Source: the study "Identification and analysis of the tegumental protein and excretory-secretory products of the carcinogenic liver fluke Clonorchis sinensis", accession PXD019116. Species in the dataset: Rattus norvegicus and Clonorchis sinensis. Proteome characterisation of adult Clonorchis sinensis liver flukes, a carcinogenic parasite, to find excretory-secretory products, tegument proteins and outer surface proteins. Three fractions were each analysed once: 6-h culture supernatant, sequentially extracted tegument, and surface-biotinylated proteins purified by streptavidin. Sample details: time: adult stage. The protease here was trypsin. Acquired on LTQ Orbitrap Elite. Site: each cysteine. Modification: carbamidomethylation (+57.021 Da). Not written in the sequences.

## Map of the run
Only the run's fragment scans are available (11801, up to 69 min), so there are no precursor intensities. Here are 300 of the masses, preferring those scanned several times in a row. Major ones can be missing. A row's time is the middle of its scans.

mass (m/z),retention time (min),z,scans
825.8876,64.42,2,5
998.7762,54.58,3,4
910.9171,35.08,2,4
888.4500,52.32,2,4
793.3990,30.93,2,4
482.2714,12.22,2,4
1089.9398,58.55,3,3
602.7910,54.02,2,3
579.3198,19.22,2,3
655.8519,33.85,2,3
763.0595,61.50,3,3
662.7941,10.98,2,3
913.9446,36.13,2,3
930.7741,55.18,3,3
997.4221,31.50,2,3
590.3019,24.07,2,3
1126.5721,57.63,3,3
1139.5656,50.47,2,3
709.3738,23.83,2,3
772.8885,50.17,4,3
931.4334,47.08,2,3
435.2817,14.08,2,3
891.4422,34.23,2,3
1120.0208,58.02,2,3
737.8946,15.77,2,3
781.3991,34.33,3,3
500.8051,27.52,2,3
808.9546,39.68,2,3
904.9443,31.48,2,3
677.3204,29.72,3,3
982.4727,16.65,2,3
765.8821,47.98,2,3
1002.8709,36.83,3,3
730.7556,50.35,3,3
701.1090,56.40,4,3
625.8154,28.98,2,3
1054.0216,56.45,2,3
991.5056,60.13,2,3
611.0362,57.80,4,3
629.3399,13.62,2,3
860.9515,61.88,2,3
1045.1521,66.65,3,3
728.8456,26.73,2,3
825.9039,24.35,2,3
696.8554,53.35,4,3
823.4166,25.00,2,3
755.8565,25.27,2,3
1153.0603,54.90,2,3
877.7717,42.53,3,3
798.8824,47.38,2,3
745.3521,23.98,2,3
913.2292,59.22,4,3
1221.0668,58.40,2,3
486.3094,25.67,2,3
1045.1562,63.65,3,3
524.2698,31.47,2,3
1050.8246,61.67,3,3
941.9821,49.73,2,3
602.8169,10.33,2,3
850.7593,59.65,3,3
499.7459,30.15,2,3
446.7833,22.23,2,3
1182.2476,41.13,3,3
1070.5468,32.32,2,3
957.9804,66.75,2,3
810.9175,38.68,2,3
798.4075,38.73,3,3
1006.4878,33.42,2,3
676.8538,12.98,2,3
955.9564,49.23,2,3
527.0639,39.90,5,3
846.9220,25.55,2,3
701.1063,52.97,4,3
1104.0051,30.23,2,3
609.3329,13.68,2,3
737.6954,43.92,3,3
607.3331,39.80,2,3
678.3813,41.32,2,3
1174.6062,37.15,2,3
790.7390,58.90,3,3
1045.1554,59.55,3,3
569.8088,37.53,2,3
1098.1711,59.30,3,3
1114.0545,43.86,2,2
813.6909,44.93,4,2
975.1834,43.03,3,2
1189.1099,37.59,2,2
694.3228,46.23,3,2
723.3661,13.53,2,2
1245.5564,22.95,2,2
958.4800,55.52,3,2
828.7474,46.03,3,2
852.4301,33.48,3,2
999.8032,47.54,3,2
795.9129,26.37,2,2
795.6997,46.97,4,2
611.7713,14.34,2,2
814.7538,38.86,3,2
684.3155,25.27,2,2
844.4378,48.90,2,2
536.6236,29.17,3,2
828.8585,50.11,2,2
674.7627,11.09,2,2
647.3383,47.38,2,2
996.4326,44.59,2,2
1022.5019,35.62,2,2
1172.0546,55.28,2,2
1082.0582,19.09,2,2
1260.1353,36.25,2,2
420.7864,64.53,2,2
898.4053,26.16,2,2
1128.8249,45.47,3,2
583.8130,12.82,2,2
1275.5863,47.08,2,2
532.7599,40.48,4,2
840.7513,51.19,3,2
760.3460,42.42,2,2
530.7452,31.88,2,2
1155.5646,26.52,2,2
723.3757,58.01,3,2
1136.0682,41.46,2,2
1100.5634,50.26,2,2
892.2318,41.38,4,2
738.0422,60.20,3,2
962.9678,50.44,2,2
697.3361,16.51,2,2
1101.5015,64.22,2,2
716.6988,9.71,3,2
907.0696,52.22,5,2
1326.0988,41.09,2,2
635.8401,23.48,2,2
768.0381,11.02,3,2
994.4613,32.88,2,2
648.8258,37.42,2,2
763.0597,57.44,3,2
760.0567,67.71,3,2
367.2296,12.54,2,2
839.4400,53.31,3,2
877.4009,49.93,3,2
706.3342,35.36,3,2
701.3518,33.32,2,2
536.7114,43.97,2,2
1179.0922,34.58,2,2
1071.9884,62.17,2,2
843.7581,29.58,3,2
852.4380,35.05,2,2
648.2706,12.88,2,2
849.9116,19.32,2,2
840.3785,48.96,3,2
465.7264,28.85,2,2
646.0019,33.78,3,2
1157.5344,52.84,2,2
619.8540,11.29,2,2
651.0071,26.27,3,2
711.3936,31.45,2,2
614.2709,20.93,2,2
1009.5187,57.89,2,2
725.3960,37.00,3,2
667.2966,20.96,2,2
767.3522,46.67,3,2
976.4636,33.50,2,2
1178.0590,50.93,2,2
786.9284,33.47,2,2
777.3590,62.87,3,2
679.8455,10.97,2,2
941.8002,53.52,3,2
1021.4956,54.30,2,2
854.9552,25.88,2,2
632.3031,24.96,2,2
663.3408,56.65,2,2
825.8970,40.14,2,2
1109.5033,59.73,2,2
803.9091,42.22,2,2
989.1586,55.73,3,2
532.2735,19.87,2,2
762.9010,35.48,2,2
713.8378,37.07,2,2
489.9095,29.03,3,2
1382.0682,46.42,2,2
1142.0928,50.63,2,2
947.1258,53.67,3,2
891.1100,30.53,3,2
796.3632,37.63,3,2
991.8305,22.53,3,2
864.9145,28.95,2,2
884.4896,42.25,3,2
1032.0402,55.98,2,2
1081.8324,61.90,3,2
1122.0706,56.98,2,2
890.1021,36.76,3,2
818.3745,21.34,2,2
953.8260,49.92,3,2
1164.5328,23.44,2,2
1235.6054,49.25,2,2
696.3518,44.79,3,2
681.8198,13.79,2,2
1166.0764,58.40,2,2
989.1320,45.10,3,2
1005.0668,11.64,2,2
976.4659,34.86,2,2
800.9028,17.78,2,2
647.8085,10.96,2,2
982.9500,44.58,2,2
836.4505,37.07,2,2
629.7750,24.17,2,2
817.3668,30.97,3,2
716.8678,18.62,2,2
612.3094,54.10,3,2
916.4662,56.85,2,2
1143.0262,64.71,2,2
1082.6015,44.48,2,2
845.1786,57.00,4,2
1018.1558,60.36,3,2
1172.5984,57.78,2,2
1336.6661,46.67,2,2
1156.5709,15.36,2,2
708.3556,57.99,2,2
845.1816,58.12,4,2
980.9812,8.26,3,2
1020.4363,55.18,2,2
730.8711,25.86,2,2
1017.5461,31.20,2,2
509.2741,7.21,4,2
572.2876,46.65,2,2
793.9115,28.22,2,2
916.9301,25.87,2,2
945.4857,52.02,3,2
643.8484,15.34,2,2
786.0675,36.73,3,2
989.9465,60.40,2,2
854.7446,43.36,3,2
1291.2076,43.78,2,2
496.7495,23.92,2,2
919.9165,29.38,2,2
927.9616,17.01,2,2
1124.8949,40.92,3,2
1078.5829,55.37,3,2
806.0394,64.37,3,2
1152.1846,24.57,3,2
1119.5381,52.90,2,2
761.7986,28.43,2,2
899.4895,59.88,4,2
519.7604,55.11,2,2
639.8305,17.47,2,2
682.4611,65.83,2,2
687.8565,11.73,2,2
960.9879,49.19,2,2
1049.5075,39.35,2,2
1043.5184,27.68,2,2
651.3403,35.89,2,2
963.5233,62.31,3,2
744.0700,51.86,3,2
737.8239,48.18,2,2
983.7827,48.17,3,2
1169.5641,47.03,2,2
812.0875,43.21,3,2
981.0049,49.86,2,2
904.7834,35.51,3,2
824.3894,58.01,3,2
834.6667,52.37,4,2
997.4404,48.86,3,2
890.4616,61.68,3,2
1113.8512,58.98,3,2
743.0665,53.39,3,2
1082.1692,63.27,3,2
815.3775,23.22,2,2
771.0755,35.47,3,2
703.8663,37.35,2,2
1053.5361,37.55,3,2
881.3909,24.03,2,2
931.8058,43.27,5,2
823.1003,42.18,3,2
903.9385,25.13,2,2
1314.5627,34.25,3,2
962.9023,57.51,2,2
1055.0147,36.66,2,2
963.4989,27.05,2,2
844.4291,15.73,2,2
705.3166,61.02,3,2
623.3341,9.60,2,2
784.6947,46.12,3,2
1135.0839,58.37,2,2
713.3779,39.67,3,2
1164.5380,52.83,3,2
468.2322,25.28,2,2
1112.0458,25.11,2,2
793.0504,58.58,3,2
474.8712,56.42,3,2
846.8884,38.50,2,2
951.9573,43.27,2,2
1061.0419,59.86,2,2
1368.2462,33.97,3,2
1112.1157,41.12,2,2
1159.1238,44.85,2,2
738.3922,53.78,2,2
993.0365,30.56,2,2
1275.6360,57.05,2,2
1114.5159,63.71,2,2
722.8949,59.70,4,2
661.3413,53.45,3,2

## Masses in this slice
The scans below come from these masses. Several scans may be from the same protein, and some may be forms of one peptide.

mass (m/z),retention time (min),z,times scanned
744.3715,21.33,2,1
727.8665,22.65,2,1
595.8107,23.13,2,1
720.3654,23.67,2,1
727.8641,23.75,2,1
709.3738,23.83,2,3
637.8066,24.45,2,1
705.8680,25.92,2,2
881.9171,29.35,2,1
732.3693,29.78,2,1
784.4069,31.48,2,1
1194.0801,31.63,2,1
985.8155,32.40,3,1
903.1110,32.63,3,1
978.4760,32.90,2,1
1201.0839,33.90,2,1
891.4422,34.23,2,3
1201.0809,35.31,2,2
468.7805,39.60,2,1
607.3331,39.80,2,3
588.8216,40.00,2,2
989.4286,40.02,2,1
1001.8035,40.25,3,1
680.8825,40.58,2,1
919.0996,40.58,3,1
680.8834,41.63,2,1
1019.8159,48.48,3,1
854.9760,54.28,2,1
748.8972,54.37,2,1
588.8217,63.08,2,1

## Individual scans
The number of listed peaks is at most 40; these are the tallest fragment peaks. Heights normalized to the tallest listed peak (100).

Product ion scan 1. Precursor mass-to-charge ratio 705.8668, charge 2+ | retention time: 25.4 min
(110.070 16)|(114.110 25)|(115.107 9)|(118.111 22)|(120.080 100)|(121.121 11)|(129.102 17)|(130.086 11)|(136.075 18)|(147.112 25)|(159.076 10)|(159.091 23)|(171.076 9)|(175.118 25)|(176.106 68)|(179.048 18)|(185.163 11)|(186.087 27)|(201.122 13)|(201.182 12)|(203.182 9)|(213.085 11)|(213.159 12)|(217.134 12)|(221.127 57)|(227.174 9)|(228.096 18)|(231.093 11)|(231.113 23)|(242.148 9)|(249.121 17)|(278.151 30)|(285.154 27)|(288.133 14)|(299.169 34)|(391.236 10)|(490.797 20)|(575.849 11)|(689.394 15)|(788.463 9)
Fragment ions: {"147.112": "y_1", "278.151": "y_2", "391.236": "y_3", "689.394": "y_6", "788.463": "y_7", "249.121": "b_2", "129.102": "y_1-H2O", "130.086": "y_1-NH3", "231.113": "b_2-H2O", "288.133": "b_3-H2O", "221.127": "a_2", "285.154": "int. VGQ", "299.169": "int. GQL", "120.080": "imm(F)"}
Candidate: FTGSTEVGQLIMK
Match confidence: 99%
Alternatives: none in contention
Protein: Retinal dehydrogenase 1 (CLF_103565, G7Y9X8)

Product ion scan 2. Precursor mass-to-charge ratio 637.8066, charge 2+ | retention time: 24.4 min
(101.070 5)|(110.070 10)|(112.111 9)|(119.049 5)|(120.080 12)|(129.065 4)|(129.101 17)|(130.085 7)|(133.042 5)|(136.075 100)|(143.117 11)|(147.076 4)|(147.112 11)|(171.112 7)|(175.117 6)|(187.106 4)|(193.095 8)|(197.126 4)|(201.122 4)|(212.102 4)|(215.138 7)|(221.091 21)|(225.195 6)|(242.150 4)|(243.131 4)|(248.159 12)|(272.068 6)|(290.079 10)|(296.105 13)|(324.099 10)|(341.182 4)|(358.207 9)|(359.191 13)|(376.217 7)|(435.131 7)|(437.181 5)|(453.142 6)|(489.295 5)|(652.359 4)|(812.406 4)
Fragment ions: {"147.112": "y_1", "248.159": "y_2", "376.217": "y_3", "652.359": "y_5", "221.091": "b_2", "129.101": "y_1-H2O", "130.085": "y_1-NH3", "358.207": "y_3-H2O", "359.191": "y_3-NH3", "193.095": "a_2", "143.117": "int. GL-CO", "171.112": "int. GL", "215.138": "int. LE-CO", "242.150": "int. LQ", "243.131": "int. LE", "272.068": "int. EC-H2O", "290.079": "int. EC", "296.105": "int. CY-CO", "324.099": "int. CY", "435.131": "int. ECY-H2O", "437.181": "int. CYL", "453.142": "int. ECY", "101.070": "imm(Q)", "133.042": "imm(C(cam))", "136.075": "imm(Y)"}
Candidate: YGLECYLQTK
Match confidence: 99%
Alternatives: none in contention
Protein: a variant or close relative of Retinal dehydrogenase 1 (CLF_103565, G7Y9X8)

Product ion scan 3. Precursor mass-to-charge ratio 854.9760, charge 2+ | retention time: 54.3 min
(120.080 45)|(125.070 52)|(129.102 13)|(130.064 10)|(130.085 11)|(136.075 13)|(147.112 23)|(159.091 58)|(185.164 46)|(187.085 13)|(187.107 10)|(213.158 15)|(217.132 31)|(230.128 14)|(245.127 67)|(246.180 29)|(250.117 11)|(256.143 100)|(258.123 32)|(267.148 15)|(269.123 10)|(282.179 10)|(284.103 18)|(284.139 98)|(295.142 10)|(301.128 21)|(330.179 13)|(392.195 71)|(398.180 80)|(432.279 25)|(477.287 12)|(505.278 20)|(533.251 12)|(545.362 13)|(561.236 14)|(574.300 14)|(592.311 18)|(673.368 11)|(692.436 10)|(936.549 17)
Fragment ions: {"147.112": "y_1", "246.180": "y_2", "432.279": "y_4", "545.362": "y_5", "692.436": "y_6", "936.549": "y_8", "213.158": "b_2", "129.102": "y_1-H2O", "130.085": "y_1-NH3", "185.164": "a_2", "392.195": "int. PFF", "398.180": "int. PWN", "505.278": "int. PFFL", "592.311": "int. PFFLS", "120.080": "imm(F)", "136.075": "imm(Y)", "159.091": "imm(W)"}
Candidate: IVPWNYPFFLSVVK
Match confidence: 99%
Alternatives: none in contention
Protein: Retinal dehydrogenase 1 (CLF_103565, G7Y9X8)

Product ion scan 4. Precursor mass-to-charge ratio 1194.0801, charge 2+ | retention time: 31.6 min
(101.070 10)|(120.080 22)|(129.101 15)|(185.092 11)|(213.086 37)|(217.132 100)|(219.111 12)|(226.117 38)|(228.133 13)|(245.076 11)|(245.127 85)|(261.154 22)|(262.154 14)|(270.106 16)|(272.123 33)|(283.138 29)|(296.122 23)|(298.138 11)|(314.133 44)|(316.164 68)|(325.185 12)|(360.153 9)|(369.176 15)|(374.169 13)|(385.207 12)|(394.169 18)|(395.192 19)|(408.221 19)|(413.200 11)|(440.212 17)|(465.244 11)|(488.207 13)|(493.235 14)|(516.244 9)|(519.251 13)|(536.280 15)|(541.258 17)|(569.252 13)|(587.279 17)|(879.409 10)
Fragment ions: {"261.154": "y_2", "408.221": "y_3", "536.280": "y_4", "879.409": "y_7", "272.123": "b_3", "369.176": "b_4", "516.244": "b_5", "587.279": "b_6", "519.251": "y_4-NH3", "129.101": "a_2", "270.106": "int. GDP", "283.138": "int. QGP", "296.122": "int. PDT-H2O", "314.133": "int. PDT", "316.164": "int. PFA", "325.185": "int. PQV", "360.153": "int. DPF", "413.200": "int. PDTV", "440.212": "int. PQVD", "541.258": "int. PDTVQ", "569.252": "int. PQVDE", "101.070": "imm(Q)", "120.080": "imm(F)"}
Candidate: VGDPFAPDTVQGPQVDEVQFNK
Match confidence: 90%
Alternatives: none in contention
Protein: a variant or close relative of Retinal dehydrogenase 1 (CLF_103565, G7Y9X8)

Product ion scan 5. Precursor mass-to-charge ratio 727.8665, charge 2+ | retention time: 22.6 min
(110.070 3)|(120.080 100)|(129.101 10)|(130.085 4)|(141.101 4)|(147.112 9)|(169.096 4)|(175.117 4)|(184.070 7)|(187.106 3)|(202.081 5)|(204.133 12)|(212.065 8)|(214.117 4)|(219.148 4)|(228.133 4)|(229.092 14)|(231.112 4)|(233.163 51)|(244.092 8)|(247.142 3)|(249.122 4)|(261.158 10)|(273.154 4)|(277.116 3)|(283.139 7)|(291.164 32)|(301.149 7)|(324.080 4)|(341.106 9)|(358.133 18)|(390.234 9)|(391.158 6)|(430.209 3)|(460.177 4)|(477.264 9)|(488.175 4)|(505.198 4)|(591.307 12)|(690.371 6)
Fragment ions: {"147.112": "y_1", "204.133": "y_2", "291.164": "y_3", "390.234": "y_4", "477.264": "y_5", "591.307": "y_6", "690.371": "y_7", "261.158": "b_2", "129.101": "y_1-H2O", "130.085": "y_1-NH3", "187.106": "y_2-NH3", "273.154": "y_3-H2O", "233.163": "a_2", "184.070": "int. NS-H2O", "202.081": "int. NS", "214.117": "int. VN", "219.148": "int. FV-CO", "228.133": "int. IN", "229.092": "int. NN", "244.092": "int. NE", "247.142": "int. FV", "249.122": "int. EF-CO", "277.116": "int. EF", "283.139": "int. VNS-H2O", "301.149": "int. VNS", "358.133": "int. NNE", "391.158": "int. NEF", "505.198": "int. NNEF", "120.080": "imm(F)"}
Candidate: FINNEFVNSVSGK
Match confidence: 99%
Alternatives: none in contention
Protein: Retinal dehydrogenase 1 (CLF_103565, G7Y9X8)

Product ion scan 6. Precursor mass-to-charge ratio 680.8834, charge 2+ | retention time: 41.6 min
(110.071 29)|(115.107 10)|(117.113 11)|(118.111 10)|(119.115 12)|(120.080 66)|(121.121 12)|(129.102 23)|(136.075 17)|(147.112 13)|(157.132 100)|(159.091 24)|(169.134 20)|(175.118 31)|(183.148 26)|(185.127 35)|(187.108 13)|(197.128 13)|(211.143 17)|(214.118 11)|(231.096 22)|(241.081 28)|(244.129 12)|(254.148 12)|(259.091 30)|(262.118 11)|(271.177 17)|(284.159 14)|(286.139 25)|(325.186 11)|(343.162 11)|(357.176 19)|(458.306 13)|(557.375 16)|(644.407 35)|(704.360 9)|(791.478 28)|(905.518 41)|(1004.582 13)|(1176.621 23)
Fragment ions: {"175.118": "y_1", "458.306": "y_4", "557.375": "y_5", "644.407": "y_6", "791.478": "y_7", "905.518": "y_8", "1004.582": "y_9", "1176.621": "y_11", "185.127": "b_2", "357.176": "b_4", "271.177": "y_2-NH3", "157.132": "a_2", "187.108": "int. SV", "214.118": "int. VN", "244.129": "int. SVG", "262.118": "int. NF", "286.139": "int. LGD", "120.080": "imm(F)"}
Candidate: ALGDVNFSVGILR
Match confidence: 99%
Alternatives: none in contention
Protein: Retinal dehydrogenase 1 (CLF_103565, G7Y9X8)

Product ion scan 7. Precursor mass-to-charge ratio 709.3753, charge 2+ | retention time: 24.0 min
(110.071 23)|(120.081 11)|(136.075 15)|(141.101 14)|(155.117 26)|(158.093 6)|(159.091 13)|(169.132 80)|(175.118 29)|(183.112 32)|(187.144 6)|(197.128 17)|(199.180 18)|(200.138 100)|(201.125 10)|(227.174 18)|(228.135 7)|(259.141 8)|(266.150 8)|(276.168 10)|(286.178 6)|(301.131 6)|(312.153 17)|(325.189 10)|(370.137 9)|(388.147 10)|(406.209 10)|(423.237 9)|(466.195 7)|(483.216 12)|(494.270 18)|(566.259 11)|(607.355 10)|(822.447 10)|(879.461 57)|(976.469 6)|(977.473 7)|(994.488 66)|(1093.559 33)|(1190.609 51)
Fragment ions: {"175.118": "y_1", "276.168": "y_2", "423.237": "y_3", "494.270": "y_4", "607.355": "y_5", "822.447": "y_7", "879.461": "y_8", "994.488": "y_9", "1093.559": "y_10", "1190.609": "y_11", "228.135": "b_2", "325.189": "b_3", "158.093": "y_1-NH3", "259.141": "y_2-NH3", "406.209": "y_3-NH3", "976.469": "y_9-H2O", "977.473": "y_9-NH3", "200.138": "a_2", "169.132": "int. PV-CO", "197.128": "int. PV", "286.178": "int. TIA", "312.153": "int. PVD", "388.147": "int. DGNT", "483.216": "int. PVDGN", "120.081": "imm(F)"}
Candidate: NLPVDGNTIAFTR
Match confidence: 99%
Alternatives: none in contention
Protein: Retinal dehydrogenase 1 (CLF_103565, G7Y9X8)

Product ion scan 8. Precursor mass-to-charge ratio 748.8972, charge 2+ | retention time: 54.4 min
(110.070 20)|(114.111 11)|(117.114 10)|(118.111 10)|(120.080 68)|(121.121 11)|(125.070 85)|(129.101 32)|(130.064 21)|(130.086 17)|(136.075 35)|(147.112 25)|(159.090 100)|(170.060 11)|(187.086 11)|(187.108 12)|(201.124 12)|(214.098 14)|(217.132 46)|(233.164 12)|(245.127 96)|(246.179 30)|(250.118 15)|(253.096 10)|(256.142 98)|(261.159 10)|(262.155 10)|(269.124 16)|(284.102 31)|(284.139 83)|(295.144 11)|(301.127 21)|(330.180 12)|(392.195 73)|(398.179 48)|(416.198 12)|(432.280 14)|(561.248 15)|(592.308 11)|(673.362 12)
Compared with scan 3, this peptide measures about 212.16 Da lighter. The peaks in common include that scan's y_1, y_2 and y_4.
Fragment ions: {"147.112": "y_1", "246.179": "y_2", "432.280": "y_4", "284.139": "b_2", "398.179": "b_3", "561.248": "b_4", "129.101": "y_1-H2O", "130.086": "y_1-NH3", "256.142": "a_2", "187.108": "int. SV", "201.124": "int. LS", "217.132": "int. PF-CO", "233.164": "int. FL-CO", "245.127": "int. PF", "261.159": "int. FL", "295.144": "int. FF", "301.127": "int. WN", "392.195": "int. PFF", "592.308": "int. PFFLS", "120.080": "imm(F)", "136.075": "imm(Y)", "159.090": "imm(W)"}
Candidate: PWNYPFFLSVVK
Match confidence: 99%
Alternatives: none in contention
Protein: Retinal dehydrogenase 1 (CLF_103565, G7Y9X8)

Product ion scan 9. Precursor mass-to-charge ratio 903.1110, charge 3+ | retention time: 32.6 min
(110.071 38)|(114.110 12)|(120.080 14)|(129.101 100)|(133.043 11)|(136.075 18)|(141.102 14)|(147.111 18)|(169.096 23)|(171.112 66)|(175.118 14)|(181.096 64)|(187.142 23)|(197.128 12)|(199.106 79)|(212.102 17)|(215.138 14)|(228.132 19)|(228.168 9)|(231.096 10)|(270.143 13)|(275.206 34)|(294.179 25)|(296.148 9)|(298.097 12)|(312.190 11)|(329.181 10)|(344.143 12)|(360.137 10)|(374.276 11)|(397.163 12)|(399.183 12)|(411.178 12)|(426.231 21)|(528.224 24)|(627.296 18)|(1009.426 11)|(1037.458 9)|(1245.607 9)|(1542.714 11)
Fragment ions: {"147.111": "y_1", "275.206": "y_2", "374.276": "y_3", "1542.714": "y_13", "199.106": "b_2", "312.190": "b_3", "426.231": "b_4", "129.101": "y_1-H2O", "181.096": "b_2-H2O", "294.179": "b_3-H2O", "171.112": "a_2", "141.102": "int. PA-CO", "169.096": "int. PA", "187.142": "int. TI-CO", "197.128": "int. TI-H2O", "212.102": "int. NP", "215.138": "int. TI", "228.132": "int. IN", "228.168": "int. VK", "231.096": "int. TE", "270.143": "int. PAT", "298.097": "int. CH", "329.181": "int. TIN", "344.143": "int. DVE", "360.137": "int. TEE", "397.163": "int. CHV", "399.183": "int. PATE", "411.178": "int. ICH", "528.224": "int. PATEE", "627.296": "int. PATEEV", "110.071": "imm(H)", "133.043": "imm(C(cam))"}
Candidate: PTINPATEEVICHVQEGDVEDVKK
Match confidence: 90%
Alternatives: none in contention
Protein: a variant or close relative of Retinal dehydrogenase 1 (CLF_103565, G7Y9X8)

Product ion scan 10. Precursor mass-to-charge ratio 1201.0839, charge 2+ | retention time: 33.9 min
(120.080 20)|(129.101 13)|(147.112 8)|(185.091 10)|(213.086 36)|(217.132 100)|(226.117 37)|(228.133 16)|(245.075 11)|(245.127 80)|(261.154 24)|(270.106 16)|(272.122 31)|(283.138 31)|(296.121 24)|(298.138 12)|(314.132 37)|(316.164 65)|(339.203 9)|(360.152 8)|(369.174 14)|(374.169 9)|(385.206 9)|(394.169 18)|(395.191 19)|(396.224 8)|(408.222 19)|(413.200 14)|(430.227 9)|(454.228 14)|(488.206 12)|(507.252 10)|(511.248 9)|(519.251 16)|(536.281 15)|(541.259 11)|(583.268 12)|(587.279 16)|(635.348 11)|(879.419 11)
Fragment ions: {"147.112": "y_1", "261.154": "y_2", "408.222": "y_3", "536.281": "y_4", "635.348": "y_5", "879.419": "y_7", "272.122": "b_3", "369.174": "b_4", "587.279": "b_6", "519.251": "y_4-NH3", "129.101": "a_2", "270.106": "int. GDP", "283.138": "int. QGP", "296.121": "int. PDT-H2O", "314.132": "int. PDT", "316.164": "int. PFA", "339.203": "int. PQI", "360.152": "int. DPF", "396.224": "int. GPQI", "413.200": "int. PDTV", "454.228": "int. PQID", "541.259": "int. PDTVQ", "583.268": "int. PQIDE", "120.080": "imm(F)"}
Candidate: VGDPFAPDTVQGPQIDEVQFNK
Match confidence: 90%
Alternatives: none in contention
Protein: Retinal dehydrogenase 1 (CLF_103565, G7Y9X8)

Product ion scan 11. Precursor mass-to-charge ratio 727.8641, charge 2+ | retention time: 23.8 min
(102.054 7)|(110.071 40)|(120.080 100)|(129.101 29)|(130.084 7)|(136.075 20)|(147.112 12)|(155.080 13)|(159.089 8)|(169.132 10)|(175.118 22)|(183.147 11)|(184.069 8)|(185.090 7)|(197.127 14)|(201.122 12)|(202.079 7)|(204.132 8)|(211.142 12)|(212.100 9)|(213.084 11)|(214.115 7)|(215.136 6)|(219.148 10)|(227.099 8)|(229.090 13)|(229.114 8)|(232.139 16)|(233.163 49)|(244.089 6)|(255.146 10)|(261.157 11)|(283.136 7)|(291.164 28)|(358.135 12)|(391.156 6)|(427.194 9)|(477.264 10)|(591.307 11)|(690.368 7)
Same precursor as scan 5. Recurring here: scan 5's b_2, y_1, y_2, y_3, y_5, y_6 and y_7.
Fragment ions: {"147.112": "y_1", "204.132": "y_2", "291.164": "y_3", "477.264": "y_5", "591.307": "y_6", "690.368": "y_7", "261.157": "b_2", "129.101": "y_1-H2O", "130.084": "y_1-NH3", "233.163": "a_2", "184.069": "int. NS-H2O", "202.079": "int. NS", "214.115": "int. VN", "229.090": "int. NN", "244.089": "int. NE", "358.135": "int. NNE", "391.156": "int. NEF", "102.054": "imm(E)", "120.080": "imm(F)"}
Candidate: FINNEFVNSVSGK
Match confidence: 99%
Alternatives: none in contention
Protein: Retinal dehydrogenase 1 (CLF_103565, G7Y9X8)

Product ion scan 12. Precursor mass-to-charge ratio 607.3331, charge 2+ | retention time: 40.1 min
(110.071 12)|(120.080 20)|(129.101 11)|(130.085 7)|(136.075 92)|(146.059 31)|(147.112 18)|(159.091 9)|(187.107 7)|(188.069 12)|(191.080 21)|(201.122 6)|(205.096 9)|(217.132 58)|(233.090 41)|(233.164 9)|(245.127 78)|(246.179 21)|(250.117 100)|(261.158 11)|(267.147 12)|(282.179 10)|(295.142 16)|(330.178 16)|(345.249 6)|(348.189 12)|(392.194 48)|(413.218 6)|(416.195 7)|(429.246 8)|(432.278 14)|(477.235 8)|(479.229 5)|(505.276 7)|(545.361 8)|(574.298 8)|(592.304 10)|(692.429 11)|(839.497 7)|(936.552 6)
Against scan 8, this peptide measures about 283.13 Da lighter. Recurring here: that scan's y_1, y_2 and y_4.
Fragment ions: {"147.112": "y_1", "246.179": "y_2", "345.249": "y_3", "432.278": "y_4", "545.361": "y_5", "692.429": "y_6", "839.497": "y_7", "936.552": "y_8", "129.101": "y_1-H2O", "130.085": "y_1-NH3", "250.117": "a_2", "330.178": "int. FLS-H2O", "348.189": "int. FLS", "392.194": "int. PFF", "505.276": "int. PFFL", "120.080": "imm(F)", "136.075": "imm(Y)"}
Candidate: NYPFFLSVVK
Match confidence: 99%
Alternatives: none in contention
Protein: Retinal dehydrogenase 1 (CLF_103565, G7Y9X8)

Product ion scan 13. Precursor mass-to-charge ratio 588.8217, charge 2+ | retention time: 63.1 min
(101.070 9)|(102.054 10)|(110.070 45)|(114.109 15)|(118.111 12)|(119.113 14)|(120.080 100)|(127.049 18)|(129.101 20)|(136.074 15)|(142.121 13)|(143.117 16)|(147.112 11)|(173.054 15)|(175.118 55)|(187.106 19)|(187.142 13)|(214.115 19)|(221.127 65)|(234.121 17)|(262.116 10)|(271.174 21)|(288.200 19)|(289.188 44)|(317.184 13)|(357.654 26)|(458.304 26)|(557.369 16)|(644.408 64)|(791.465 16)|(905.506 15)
Relative to scan 6, this peptide measures about 184.12 Da lighter. The peaks in common include scan 6's y_1, y_4, y_5, y_6, y_7 and y_8. Moved by the same mass: that scan's b_4 to 173.054 (b_2 here).
Fragment ions: {"175.118": "y_1", "288.200": "y_2", "458.304": "y_4", "557.369": "y_5", "644.408": "y_6", "791.465": "y_7", "905.506": "y_8", "173.054": "b_2", "271.174": "y_2-NH3", "187.106": "int. SV", "214.115": "int. VN", "234.121": "int. NF-CO", "262.116": "int. NF", "120.080": "imm(F)"}
Candidate: GDVNFSVGILR
Match confidence: 99%
Alternatives: none in contention
Protein: Retinal dehydrogenase 1 (CLF_103565, G7Y9X8)

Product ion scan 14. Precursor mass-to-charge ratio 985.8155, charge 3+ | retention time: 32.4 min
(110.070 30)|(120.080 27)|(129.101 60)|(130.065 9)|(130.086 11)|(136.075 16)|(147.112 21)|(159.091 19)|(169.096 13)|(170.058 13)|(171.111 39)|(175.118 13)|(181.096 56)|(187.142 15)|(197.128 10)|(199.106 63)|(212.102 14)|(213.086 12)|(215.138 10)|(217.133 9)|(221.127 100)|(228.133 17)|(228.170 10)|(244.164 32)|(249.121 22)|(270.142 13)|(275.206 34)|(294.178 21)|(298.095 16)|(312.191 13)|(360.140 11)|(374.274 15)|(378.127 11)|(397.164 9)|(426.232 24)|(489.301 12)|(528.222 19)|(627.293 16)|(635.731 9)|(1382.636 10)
Against scan 9, this peptide measures about 248.11 Da heavier. Shared peaks include that scan's y_1, y_2 and y_3.
Fragment ions: {"147.112": "y_1", "275.206": "y_2", "374.274": "y_3", "489.301": "y_4", "249.121": "b_2", "129.101": "y_1-H2O", "130.086": "y_1-NH3", "221.127": "a_2", "270.142": "int. PAT", "294.178": "int. PTI-H2O", "312.191": "int. PTI", "360.140": "int. TEE", "397.164": "int. CHV", "426.232": "int. PTIN", "627.293": "int. PATEEV", "110.070": "imm(H)", "120.080": "imm(F)"}
Candidate: TFPTINPATEEVICHVQEGDVEDVKK
Match confidence: 60%
Alternatives: none in contention
Protein: a variant or close relative of Retinal dehydrogenase 1 (CLF_103565, G7Y9X8), if the peptide is right

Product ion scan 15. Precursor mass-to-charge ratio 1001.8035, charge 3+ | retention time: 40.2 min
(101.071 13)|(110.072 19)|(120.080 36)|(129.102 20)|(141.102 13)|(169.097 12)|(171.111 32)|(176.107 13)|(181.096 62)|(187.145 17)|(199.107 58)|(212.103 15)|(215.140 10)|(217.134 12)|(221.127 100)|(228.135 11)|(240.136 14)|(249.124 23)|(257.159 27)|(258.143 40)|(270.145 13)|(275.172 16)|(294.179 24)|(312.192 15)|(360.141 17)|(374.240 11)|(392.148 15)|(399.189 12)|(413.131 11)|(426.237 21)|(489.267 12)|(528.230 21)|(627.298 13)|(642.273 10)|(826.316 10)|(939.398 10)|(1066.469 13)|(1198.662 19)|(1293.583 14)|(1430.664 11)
Fragment ions: {"275.172": "y_2", "374.240": "y_3", "489.267": "y_4", "1066.469": "y_9", "1430.664": "y_12", "249.124": "b_2", "129.102": "y_1-H2O", "257.159": "y_2-H2O", "258.143": "y_2-NH3", "221.127": "a_2", "270.145": "int. PAT", "312.192": "int. PTI", "360.141": "int. TEE", "392.148": "int. DFE", "399.189": "int. PATE", "426.237": "int. PTIN", "528.230": "int. PATEE", "627.298": "int. PATEEV", "101.071": "imm(Q)", "110.072": "imm(H)", "120.080": "imm(F)"}
Candidate: TFPTINPATEEVICHVQEGDFEDVQK
Match confidence: 90%
Alternatives: none in contention
Protein: Retinal dehydrogenase 1 (CLF_103565, G7Y9X8)

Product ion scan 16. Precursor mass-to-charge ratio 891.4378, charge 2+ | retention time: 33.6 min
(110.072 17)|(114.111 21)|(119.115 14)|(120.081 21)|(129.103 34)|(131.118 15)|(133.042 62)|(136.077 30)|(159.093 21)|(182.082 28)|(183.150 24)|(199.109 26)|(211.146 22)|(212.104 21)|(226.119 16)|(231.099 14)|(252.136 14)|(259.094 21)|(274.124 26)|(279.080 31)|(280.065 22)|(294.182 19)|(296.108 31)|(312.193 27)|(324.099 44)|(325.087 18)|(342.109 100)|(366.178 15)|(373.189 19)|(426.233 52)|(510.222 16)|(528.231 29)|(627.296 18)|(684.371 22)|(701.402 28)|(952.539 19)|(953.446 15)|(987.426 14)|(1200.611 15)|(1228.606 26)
Fragment ions: {"182.082": "y_1", "342.109": "y_2", "701.402": "b_6", "1228.606": "b_11", "324.099": "y_2-H2O", "684.371": "b_6-NH3", "952.539": "b_9-H2O", "294.182": "int. PTI-H2O", "312.193": "int. PTI", "373.189": "int. VIC", "426.233": "int. PTIN", "528.231": "int. PATEE", "627.296": "int. PATEEV", "120.081": "imm(F)", "133.042": "imm(C(cam))", "136.077": "imm(Y)"}
Candidate: KFPTINPATEEVICY
Match confidence: 85%
Alternatives: none in contention
Protein: a variant or close relative of Retinal dehydrogenase 1 (CLF_103565, G7Y9X8)

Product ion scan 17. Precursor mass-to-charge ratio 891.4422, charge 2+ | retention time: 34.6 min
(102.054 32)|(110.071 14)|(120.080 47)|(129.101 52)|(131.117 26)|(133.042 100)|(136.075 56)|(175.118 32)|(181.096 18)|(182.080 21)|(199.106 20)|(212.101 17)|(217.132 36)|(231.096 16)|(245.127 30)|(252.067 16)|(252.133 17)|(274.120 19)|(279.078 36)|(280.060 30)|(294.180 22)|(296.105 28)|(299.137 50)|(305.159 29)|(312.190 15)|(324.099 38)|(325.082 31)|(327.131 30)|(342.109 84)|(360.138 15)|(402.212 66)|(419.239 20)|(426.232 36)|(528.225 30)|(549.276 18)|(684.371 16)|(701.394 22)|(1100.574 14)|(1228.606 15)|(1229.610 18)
The same precursor as scan 16. Recurring here: scan 16's b_6, b_11, y_1 and y_2.
Fragment ions: {"182.080": "y_1", "342.109": "y_2", "701.394": "b_6", "1228.606": "b_11", "324.099": "y_2-H2O", "684.371": "b_6-NH3", "294.180": "int. PTI-H2O", "312.190": "int. PTI", "360.138": "int. TEE", "426.232": "int. PTIN", "102.054": "imm(E)", "120.080": "imm(F)", "133.042": "imm(C(cam))", "136.075": "imm(Y)", "1229.610": "b_11 13C"}
Candidate: KFPTINPATEEVICY
Match confidence: 85%
Alternatives: none in contention
Protein: a variant or close relative of Retinal dehydrogenase 1 (CLF_103565, G7Y9X8)

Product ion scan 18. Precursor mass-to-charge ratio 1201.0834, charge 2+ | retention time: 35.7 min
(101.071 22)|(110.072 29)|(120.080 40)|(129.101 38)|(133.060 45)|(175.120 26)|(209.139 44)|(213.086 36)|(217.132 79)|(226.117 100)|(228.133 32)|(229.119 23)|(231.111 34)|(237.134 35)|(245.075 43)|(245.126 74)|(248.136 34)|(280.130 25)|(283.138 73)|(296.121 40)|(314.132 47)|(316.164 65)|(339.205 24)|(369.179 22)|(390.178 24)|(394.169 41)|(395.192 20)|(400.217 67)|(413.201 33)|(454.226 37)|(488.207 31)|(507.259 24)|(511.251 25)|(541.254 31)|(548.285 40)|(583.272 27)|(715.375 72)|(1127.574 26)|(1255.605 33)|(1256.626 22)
Fragment ions: {"133.060": "y_1", "280.130": "y_2", "507.259": "y_4", "400.217": "b_4", "715.375": "b_7", "1127.574": "b_11", "390.178": "y_3-H2O", "101.071": "imm(Q)", "120.080": "imm(F)"}
Candidate: KVGDPFAPDTVQGPQIDEVQFN
Match confidence: 90%
Alternatives: none in contention
Protein: Retinal dehydrogenase 1 (CLF_103565, G7Y9X8)

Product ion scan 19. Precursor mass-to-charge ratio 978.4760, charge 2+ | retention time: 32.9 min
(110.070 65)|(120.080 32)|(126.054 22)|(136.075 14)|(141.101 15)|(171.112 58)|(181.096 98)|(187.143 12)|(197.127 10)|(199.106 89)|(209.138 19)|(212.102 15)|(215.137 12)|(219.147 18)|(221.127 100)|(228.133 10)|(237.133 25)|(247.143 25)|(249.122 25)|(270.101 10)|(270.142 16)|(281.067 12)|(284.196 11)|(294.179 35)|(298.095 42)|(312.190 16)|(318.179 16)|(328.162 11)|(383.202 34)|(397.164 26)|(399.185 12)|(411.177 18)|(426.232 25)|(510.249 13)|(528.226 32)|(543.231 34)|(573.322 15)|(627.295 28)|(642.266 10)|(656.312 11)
Fragment ions: {"383.202": "y_3", "543.231": "y_4", "656.312": "y_5", "249.122": "b_2", "228.133": "y_2-H2O", "328.162": "b_3-H2O", "221.127": "a_2", "318.179": "a_3", "270.142": "int. PAT", "294.179": "int. PTI-H2O", "312.190": "int. PTI", "397.164": "int. CHV", "399.185": "int. PATE", "426.232": "int. PTIN", "510.249": "int. VICH", "627.295": "int. PATEEV", "110.070": "imm(H)", "120.080": "imm(F)"}
Candidate: TFPTINPATEEVICHVQ
Match confidence: 60%
Alternatives: none in contention
Protein: Retinal dehydrogenase 1 (CLF_103565, G7Y9X8), if the peptide is right

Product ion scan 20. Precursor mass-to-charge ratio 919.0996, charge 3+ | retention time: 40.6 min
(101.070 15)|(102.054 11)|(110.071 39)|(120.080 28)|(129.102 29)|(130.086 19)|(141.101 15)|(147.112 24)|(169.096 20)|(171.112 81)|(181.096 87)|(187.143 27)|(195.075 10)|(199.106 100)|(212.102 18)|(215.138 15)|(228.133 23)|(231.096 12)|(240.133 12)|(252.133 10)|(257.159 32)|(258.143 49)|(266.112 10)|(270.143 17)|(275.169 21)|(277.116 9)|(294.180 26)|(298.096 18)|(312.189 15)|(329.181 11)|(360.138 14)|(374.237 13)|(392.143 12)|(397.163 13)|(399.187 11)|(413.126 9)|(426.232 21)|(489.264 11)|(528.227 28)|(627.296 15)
Relative to scan 15, the neutral mass is about 248.11 Da lighter. Recurring here: that scan's y_2, y_3 and y_4.
Fragment ions: {"147.112": "y_1", "275.169": "y_2", "374.237": "y_3", "489.264": "y_4", "199.106": "b_2", "312.189": "b_3", "426.232": "b_4", "129.102": "y_1-H2O", "130.086": "y_1-NH3", "257.159": "y_2-H2O", "258.143": "y_2-NH3", "181.096": "b_2-H2O", "294.180": "b_3-H2O", "171.112": "a_2", "141.101": "int. PA-CO", "169.096": "int. PA", "187.143": "int. TI-CO", "212.102": "int. NP", "215.138": "int. TI", "228.133": "int. IN", "231.096": "int. TE", "252.133": "int. PAT-H2O", "270.143": "int. PAT", "277.116": "int. FE", "298.096": "int. CH", "329.181": "int. TIN", "360.138": "int. TEE", "392.143": "int. DFE", "397.163": "int. CHV", "399.187": "int. PATE", "528.227": "int. PATEE", "627.296": "int. PATEEV", "101.070": "imm(Q)", "102.054": "imm(E)", "110.071": "imm(H)", "120.080": "imm(F)"}
Candidate: PTINPATEEVICHVQEGDFEDVQK
Match confidence: 90%
Alternatives: none in contention
Protein: Retinal dehydrogenase 1 (CLF_103565, G7Y9X8)

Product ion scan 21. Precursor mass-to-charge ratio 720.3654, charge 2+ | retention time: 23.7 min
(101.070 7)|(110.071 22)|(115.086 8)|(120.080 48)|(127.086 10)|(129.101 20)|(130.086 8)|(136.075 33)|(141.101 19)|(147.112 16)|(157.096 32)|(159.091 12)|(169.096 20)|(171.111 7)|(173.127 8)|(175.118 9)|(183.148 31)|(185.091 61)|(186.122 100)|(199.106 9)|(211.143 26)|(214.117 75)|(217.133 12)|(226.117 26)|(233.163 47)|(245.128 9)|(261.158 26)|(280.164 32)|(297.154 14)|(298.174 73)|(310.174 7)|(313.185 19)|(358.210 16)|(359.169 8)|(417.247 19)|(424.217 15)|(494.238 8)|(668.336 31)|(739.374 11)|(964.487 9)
Fragment ions: {"147.112": "y_1", "310.174": "y_2", "424.217": "y_4", "668.336": "y_6", "739.374": "y_7", "964.487": "y_9", "214.117": "b_2", "313.185": "b_3", "129.101": "y_1-H2O", "130.086": "y_1-NH3", "186.122": "a_2", "297.154": "int. PQA", "359.169": "int. PFGG", "101.070": "imm(Q)", "120.080": "imm(F)", "136.075": "imm(Y)"}
Candidate: NVVYPQAPFGGYK
Match confidence: 99%
Alternatives: none in contention
Protein: a variant or close relative of Retinal dehydrogenase 1 (CLF_103565, G7Y9X8)

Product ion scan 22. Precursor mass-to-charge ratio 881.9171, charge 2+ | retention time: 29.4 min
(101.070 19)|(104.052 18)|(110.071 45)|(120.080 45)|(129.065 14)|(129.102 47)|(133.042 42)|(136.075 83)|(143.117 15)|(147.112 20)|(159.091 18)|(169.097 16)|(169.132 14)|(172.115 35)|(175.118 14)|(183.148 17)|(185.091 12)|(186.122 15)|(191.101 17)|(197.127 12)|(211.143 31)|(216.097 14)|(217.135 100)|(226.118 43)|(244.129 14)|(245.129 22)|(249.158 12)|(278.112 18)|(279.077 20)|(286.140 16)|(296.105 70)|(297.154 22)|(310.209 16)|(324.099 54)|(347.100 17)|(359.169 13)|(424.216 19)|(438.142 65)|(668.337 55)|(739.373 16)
Compared with scan 21, this peptide measures about 323.10 Da heavier. The peaks in common include that scan's y_1, y_4, y_6 and y_7.
Fragment ions: {"147.112": "y_1", "424.216": "y_4", "668.337": "y_6", "739.373": "y_7", "324.099": "b_2", "438.142": "b_3", "129.102": "y_1-H2O", "133.042": "a_1", "296.105": "a_2", "169.097": "int. AP", "226.118": "int. PQ", "245.129": "int. PF", "278.112": "int. YN", "297.154": "int. PQA", "359.169": "int. PFGG", "101.070": "imm(Q)", "120.080": "imm(F)", "136.075": "imm(Y)"}
Candidate: CYNVVYPQAPFGGYK
Match confidence: 70%
Alternatives: none in contention
Protein: a variant or close relative of Retinal dehydrogenase 1 (CLF_103565, G7Y9X8), if the peptide is right

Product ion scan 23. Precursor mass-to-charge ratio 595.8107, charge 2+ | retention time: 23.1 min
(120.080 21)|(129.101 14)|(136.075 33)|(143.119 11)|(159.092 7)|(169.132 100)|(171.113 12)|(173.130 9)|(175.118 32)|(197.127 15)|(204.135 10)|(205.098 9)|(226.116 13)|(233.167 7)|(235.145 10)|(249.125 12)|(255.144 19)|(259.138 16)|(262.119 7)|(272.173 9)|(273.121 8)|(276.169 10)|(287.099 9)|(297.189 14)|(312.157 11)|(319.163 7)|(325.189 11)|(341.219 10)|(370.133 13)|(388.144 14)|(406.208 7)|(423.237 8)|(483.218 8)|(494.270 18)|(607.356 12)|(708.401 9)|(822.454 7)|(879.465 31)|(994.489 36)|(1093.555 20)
Relative to scan 7, the neutral mass is about 227.13 Da lighter. Shared peaks include that scan's y_2, y_3, y_4, y_5, y_7, y_8, y_9 and y_10.
Fragment ions: {"175.118": "y_1", "276.169": "y_2", "423.237": "y_3", "494.270": "y_4", "607.356": "y_5", "708.401": "y_6", "822.454": "y_7", "879.465": "y_8", "994.489": "y_9", "1093.555": "y_10", "197.127": "b_2", "312.157": "b_3", "483.218": "b_5", "259.138": "y_2-NH3", "406.208": "y_3-NH3", "169.132": "a_2", "249.125": "int. FT", "273.121": "int. GNT", "287.099": "int. DGN", "388.144": "int. DGNT", "120.080": "imm(F)"}
Candidate: PVDGNTIAFTR
Match confidence: 99%
Alternatives: none in contention
Protein: Retinal dehydrogenase 1 (CLF_103565, G7Y9X8)

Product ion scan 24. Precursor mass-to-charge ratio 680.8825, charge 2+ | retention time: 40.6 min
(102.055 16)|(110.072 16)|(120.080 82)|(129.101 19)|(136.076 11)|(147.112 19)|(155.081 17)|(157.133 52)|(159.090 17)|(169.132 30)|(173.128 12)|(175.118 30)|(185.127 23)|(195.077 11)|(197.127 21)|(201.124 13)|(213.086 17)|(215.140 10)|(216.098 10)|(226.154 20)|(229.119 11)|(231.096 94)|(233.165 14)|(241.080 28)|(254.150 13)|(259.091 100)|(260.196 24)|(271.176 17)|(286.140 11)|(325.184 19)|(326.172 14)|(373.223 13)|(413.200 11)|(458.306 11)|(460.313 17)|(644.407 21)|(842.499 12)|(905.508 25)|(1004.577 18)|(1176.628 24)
Same precursor as scan 6. Shared peaks include scan 6's b_2, y_1, y_4, y_6, y_8, y_9 and y_11.
Fragment ions: {"175.118": "y_1", "458.306": "y_4", "644.407": "y_6", "905.508": "y_8", "1004.577": "y_9", "1176.628": "y_11", "185.127": "b_2", "271.176": "y_2-NH3", "157.133": "a_2", "286.140": "int. LGD", "120.080": "imm(F)"}
Candidate: ALGDVNFSVGILR
Match confidence: 99%
Alternatives: none in contention
Protein: Retinal dehydrogenase 1 (CLF_103565, G7Y9X8)

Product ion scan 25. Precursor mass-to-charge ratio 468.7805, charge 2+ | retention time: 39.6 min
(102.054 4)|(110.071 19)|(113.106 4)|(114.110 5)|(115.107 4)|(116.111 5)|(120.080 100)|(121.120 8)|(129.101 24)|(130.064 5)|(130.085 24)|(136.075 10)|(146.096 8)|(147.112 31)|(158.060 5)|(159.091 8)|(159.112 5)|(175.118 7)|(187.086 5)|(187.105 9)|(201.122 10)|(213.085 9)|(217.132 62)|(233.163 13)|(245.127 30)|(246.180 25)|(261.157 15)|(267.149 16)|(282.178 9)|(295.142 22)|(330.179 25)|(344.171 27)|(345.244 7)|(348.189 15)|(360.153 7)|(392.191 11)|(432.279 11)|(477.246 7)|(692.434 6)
Compared with scan 12, the neutral mass is about 277.11 Da lighter. Shared peaks include scan 12's y_1, y_2, y_3, y_4 and y_6.
Fragment ions: {"147.112": "y_1", "246.180": "y_2", "345.244": "y_3", "432.279": "y_4", "692.434": "y_6", "245.127": "b_2", "392.191": "b_3", "129.101": "y_1-H2O", "130.085": "y_1-NH3", "217.132": "a_2", "159.112": "int. SV-CO", "187.105": "int. SV", "201.122": "int. LS", "233.163": "int. FL-CO", "261.157": "int. FL", "267.149": "int. FF-CO", "295.142": "int. FF", "330.179": "int. FLS-H2O", "348.189": "int. FLS", "120.080": "imm(F)"}
Candidate: PFFLSVVK
Match confidence: 99%
Alternatives: none in contention
Protein: Retinal dehydrogenase 1 (CLF_103565, G7Y9X8)

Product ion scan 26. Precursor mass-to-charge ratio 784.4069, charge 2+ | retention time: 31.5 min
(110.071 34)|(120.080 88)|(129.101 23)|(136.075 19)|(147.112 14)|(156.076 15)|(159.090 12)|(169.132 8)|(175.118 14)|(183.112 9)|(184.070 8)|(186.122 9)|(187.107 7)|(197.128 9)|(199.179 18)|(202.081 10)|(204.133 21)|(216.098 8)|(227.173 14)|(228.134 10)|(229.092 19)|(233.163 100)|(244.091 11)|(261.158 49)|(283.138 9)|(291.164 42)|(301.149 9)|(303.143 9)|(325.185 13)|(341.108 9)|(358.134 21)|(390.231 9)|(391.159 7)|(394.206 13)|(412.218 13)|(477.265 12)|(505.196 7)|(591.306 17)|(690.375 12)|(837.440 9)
Relative to scan 5, the neutral mass is about 113.08 Da heavier. Shared peaks include scan 5's y_1, y_2, y_3, y_4, y_5, y_6 and y_7.
Fragment ions: {"147.112": "y_1", "204.133": "y_2", "291.164": "y_3", "390.231": "y_4", "477.265": "y_5", "591.306": "y_6", "690.375": "y_7", "837.440": "y_8", "261.158": "b_2", "129.101": "y_1-H2O", "186.122": "y_2-H2O", "187.107": "y_2-NH3", "233.163": "a_2", "184.070": "int. NS-H2O", "202.081": "int. NS", "216.098": "int. NE-CO", "228.134": "int. IN", "229.092": "int. NN", "244.091": "int. NE", "283.138": "int. VNS-H2O", "301.149": "int. VNS", "358.134": "int. NNE", "391.159": "int. NEF", "120.080": "imm(F)"}
Candidate: LFINNEFVNSVSGK
Match confidence: 99%
Alternatives: none in contention
Protein: Retinal dehydrogenase 1 (CLF_103565, G7Y9X8)

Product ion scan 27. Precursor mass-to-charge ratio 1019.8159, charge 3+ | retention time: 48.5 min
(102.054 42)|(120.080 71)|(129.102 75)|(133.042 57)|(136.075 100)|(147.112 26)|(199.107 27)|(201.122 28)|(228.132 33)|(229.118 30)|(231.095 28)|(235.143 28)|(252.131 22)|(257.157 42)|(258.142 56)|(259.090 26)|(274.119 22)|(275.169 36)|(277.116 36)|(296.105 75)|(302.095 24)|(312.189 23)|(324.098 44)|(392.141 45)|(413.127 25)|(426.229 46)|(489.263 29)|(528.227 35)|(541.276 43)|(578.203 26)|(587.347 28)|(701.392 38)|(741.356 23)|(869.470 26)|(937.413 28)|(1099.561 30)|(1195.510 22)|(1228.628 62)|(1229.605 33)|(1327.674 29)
Fragment ions: {"147.112": "y_1", "275.169": "y_2", "489.263": "y_4", "937.413": "y_8", "1195.510": "y_10", "587.347": "b_5", "701.392": "b_6", "869.470": "b_8", "1099.561": "b_10", "1228.628": "b_11", "1327.674": "b_12", "129.102": "y_1-H2O", "257.157": "y_2-H2O", "258.142": "y_2-NH3", "541.276": "b_10-H2O^2", "302.095": "int. EGD", "312.189": "int. PTI", "392.141": "int. DFE", "426.229": "int. PTIN", "528.227": "int. PATEE", "102.054": "imm(E)", "120.080": "imm(F)", "133.042": "imm(C(cam))", "136.075": "imm(Y)"}
Candidate: KFPTINPATEEVICYVEEGDFEDVQK
Match confidence: 90%
Alternatives: none in contention
Protein: a variant or close relative of Retinal dehydrogenase 1 (CLF_103565, G7Y9X8)

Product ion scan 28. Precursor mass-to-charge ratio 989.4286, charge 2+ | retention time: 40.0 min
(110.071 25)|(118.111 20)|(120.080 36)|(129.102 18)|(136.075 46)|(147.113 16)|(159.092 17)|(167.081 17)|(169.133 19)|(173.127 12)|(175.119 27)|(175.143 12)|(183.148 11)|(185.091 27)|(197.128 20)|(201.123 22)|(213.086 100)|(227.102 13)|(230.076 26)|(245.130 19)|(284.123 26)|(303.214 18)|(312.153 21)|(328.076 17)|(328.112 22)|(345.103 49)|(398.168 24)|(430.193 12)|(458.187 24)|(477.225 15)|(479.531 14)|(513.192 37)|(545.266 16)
Fragment ions: nothing assigned
Candidate: no peptide assigned

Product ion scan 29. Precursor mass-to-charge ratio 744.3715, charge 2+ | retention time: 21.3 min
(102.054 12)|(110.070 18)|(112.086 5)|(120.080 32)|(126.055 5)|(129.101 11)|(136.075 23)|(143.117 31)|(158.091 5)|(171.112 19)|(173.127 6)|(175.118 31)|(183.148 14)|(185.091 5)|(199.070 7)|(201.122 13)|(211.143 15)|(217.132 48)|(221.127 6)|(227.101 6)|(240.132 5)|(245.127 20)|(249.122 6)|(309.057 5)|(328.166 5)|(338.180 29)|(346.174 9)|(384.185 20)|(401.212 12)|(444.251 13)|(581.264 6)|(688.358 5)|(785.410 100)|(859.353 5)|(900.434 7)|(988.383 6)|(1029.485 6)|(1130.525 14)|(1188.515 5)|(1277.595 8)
Fragment ions: {"175.118": "y_1", "401.212": "y_3", "688.358": "y_6", "785.410": "y_7", "900.434": "y_8", "1029.485": "y_9", "1130.525": "y_10", "1277.595": "y_11", "211.143": "b_2", "158.091": "y_1-NH3", "384.185": "y_3-NH3", "183.148": "a_2", "173.127": "int. SL-CO", "185.091": "int. PS", "201.122": "int. SL", "217.132": "int. PF-CO", "221.127": "int. FT-CO", "227.101": "int. PE", "245.127": "int. PF", "249.122": "int. FT", "346.174": "int. PFT", "102.054": "imm(E)", "112.086": "imm(R-NH3)", "120.080": "imm(F)"}
Candidate: IPFTEDPSSLPER
Match confidence: 99%
Alternatives: none in contention
Protein: Branched-chain-amino-acid aminotransferase (CSKR_103937, A0A8T1MR01)

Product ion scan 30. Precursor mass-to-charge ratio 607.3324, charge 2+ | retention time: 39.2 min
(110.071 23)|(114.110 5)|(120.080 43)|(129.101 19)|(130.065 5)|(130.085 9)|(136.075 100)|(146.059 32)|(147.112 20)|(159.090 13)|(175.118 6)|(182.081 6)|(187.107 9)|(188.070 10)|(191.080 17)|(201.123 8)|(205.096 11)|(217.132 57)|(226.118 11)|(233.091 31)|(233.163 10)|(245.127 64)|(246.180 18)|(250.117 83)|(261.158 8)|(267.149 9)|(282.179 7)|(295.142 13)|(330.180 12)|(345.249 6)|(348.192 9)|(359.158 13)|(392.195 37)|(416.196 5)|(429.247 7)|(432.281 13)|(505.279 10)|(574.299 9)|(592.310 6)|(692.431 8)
The same precursor as scan 12. The peaks in common include that scan's y_1, y_2, y_3, y_4 and y_6.
Fragment ions: {"147.112": "y_1", "246.180": "y_2", "345.249": "y_3", "432.281": "y_4", "692.431": "y_6", "129.101": "y_1-H2O", "130.085": "y_1-NH3", "250.117": "a_2", "330.180": "int. FLS-H2O", "348.192": "int. FLS", "392.195": "int. PFF", "505.279": "int. PFFL", "592.310": "int. PFFLS", "120.080": "imm(F)", "136.075": "imm(Y)"}
Candidate: NYPFFLSVVK
Match confidence: 90%
Alternatives: none in contention
Protein: Retinal dehydrogenase 1 (CLF_103565, G7Y9X8)

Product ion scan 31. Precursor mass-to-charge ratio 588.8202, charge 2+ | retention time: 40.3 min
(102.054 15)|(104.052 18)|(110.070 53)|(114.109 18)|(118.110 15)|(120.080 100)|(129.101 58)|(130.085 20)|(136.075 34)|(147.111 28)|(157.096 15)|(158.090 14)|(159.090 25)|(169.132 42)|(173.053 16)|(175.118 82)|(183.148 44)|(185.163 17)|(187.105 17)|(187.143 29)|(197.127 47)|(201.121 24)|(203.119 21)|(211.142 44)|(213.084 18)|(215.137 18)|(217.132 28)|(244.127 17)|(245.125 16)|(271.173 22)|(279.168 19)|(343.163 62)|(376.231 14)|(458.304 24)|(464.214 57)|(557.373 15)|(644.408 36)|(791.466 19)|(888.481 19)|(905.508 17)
The same precursor as scan 13, but 23 min earlier. Shared peaks include scan 13's b_2, y_1, y_4, y_5, y_6, y_7 and y_8.
Fragment ions: {"175.118": "y_1", "458.304": "y_4", "557.373": "y_5", "644.408": "y_6", "791.466": "y_7", "905.508": "y_8", "173.053": "b_2", "158.090": "y_1-NH3", "271.173": "y_2-NH3", "888.481": "y_8-NH3", "244.127": "a_3", "120.080": "imm(F)"}
Candidate: GDVNFSVGILR
Match confidence: 99%
Alternatives: none in contention
Protein: Retinal dehydrogenase 1 (CLF_103565, G7Y9X8)

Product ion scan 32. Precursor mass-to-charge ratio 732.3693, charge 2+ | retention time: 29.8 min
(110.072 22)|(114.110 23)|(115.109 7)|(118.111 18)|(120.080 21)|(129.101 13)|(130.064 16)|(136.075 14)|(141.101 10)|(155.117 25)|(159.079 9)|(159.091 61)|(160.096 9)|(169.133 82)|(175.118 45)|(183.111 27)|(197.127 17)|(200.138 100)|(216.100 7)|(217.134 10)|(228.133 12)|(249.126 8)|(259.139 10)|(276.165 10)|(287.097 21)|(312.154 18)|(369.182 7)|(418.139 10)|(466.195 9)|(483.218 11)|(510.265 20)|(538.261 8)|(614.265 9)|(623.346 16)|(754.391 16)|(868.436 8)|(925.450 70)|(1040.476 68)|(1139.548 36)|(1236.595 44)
Fragment ions: {"175.118": "y_1", "276.165": "y_2", "510.265": "y_4", "623.346": "y_5", "754.391": "y_6", "868.436": "y_7", "925.450": "y_8", "1040.476": "y_9", "1139.548": "y_10", "1236.595": "y_11", "228.133": "b_2", "259.139": "y_2-NH3", "369.182": "y_6-NH3^2", "200.138": "a_2", "169.133": "int. PV-CO", "197.127": "int. PV", "287.097": "int. DGN", "312.154": "int. PVD", "418.139": "int. DGNM", "483.218": "int. PVDGN", "120.080": "imm(F)"}
Candidate: NLPVDGNMISFTR
Match confidence: 99%
Alternatives: none in contention
Protein: a variant or close relative of Retinal dehydrogenase 1 (CLF_103565, G7Y9X8)

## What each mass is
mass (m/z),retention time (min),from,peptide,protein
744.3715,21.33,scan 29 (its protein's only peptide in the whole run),IPFTEDPSSLPER,Branched-chain-amino-acid aminotransferase (A0A8T1MR01) (rests on one peptide)
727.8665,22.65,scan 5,FINNEFVNSVSGK,Retinal dehydrogenase 1 (G7Y9X8)
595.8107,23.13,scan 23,PVDGNTIAFTR,Retinal dehydrogenase 1 (G7Y9X8)
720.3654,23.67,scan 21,NVVYPQAPFGGYK,a variant or close relative of Retinal dehydrogenase 1 (G7Y9X8)
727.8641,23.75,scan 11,FINNEFVNSVSGK,Retinal dehydrogenase 1 (G7Y9X8)
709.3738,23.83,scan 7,NLPVDGNTIAFTR,Retinal dehydrogenase 1 (G7Y9X8)
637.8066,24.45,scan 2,YGLECYLQTK,a variant or close relative of Retinal dehydrogenase 1 (G7Y9X8)
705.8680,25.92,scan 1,FTGSTEVGQLIMK,Retinal dehydrogenase 1 (G7Y9X8)
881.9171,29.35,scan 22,CYNVVYPQAPFGGYK (uncertain),"a variant or close relative of Retinal dehydrogenase 1 (G7Y9X8), if the peptide is right"
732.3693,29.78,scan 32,NLPVDGNMISFTR,a variant or close relative of Retinal dehydrogenase 1 (G7Y9X8)
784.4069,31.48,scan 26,LFINNEFVNSVSGK,Retinal dehydrogenase 1 (G7Y9X8)
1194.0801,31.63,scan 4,VGDPFAPDTVQGPQVDEVQFNK,a variant or close relative of Retinal dehydrogenase 1 (G7Y9X8)
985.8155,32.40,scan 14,TFPTINPATEEVICHVQEGDVEDVKK (uncertain),"a variant or close relative of Retinal dehydrogenase 1 (G7Y9X8), if the peptide is right"
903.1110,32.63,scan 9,PTINPATEEVICHVQEGDVEDVKK,a variant or close relative of Retinal dehydrogenase 1 (G7Y9X8)
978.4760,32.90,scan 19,TFPTINPATEEVICHVQ (uncertain),"Retinal dehydrogenase 1 (G7Y9X8), if the peptide is right"
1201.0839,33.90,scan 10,VGDPFAPDTVQGPQIDEVQFNK,Retinal dehydrogenase 1 (G7Y9X8)
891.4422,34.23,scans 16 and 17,KFPTINPATEEVICY,a variant or close relative of Retinal dehydrogenase 1 (G7Y9X8)
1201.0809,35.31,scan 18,KVGDPFAPDTVQGPQIDEVQFN,Retinal dehydrogenase 1 (G7Y9X8)
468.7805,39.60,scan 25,PFFLSVVK,Retinal dehydrogenase 1 (G7Y9X8)
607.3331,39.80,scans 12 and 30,NYPFFLSVVK,Retinal dehydrogenase 1 (G7Y9X8)
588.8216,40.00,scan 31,GDVNFSVGILR,Retinal dehydrogenase 1 (G7Y9X8)
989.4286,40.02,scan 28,unlabelled,-
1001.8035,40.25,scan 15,TFPTINPATEEVICHVQEGDFEDVQK,Retinal dehydrogenase 1 (G7Y9X8)
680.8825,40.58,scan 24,ALGDVNFSVGILR,Retinal dehydrogenase 1 (G7Y9X8)
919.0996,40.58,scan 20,PTINPATEEVICHVQEGDFEDVQK,Retinal dehydrogenase 1 (G7Y9X8)
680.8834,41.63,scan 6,ALGDVNFSVGILR,Retinal dehydrogenase 1 (G7Y9X8)
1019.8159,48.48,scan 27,KFPTINPATEEVICYVEEGDFEDVQK,a variant or close relative of Retinal dehydrogenase 1 (G7Y9X8)
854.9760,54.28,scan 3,IVPWNYPFFLSVVK,Retinal dehydrogenase 1 (G7Y9X8)
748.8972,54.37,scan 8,PWNYPFFLSVVK,Retinal dehydrogenase 1 (G7Y9X8)
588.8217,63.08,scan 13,GDVNFSVGILR,Retinal dehydrogenase 1 (G7Y9X8)

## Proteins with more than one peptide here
- Scans 1, 2, 3, 4, 5, 6, 7, 8, 9, 10, 11, 12, 13, 15, 16, 17, 18, 20, 21, 23, 24, 25, 26, 27, 30, 31 and 32: 22 peptides of Retinal dehydrogenase 1 (CLF_103565, G7Y9X8) or of its close relatives. Scans 14, 19 and 22 may belong here too.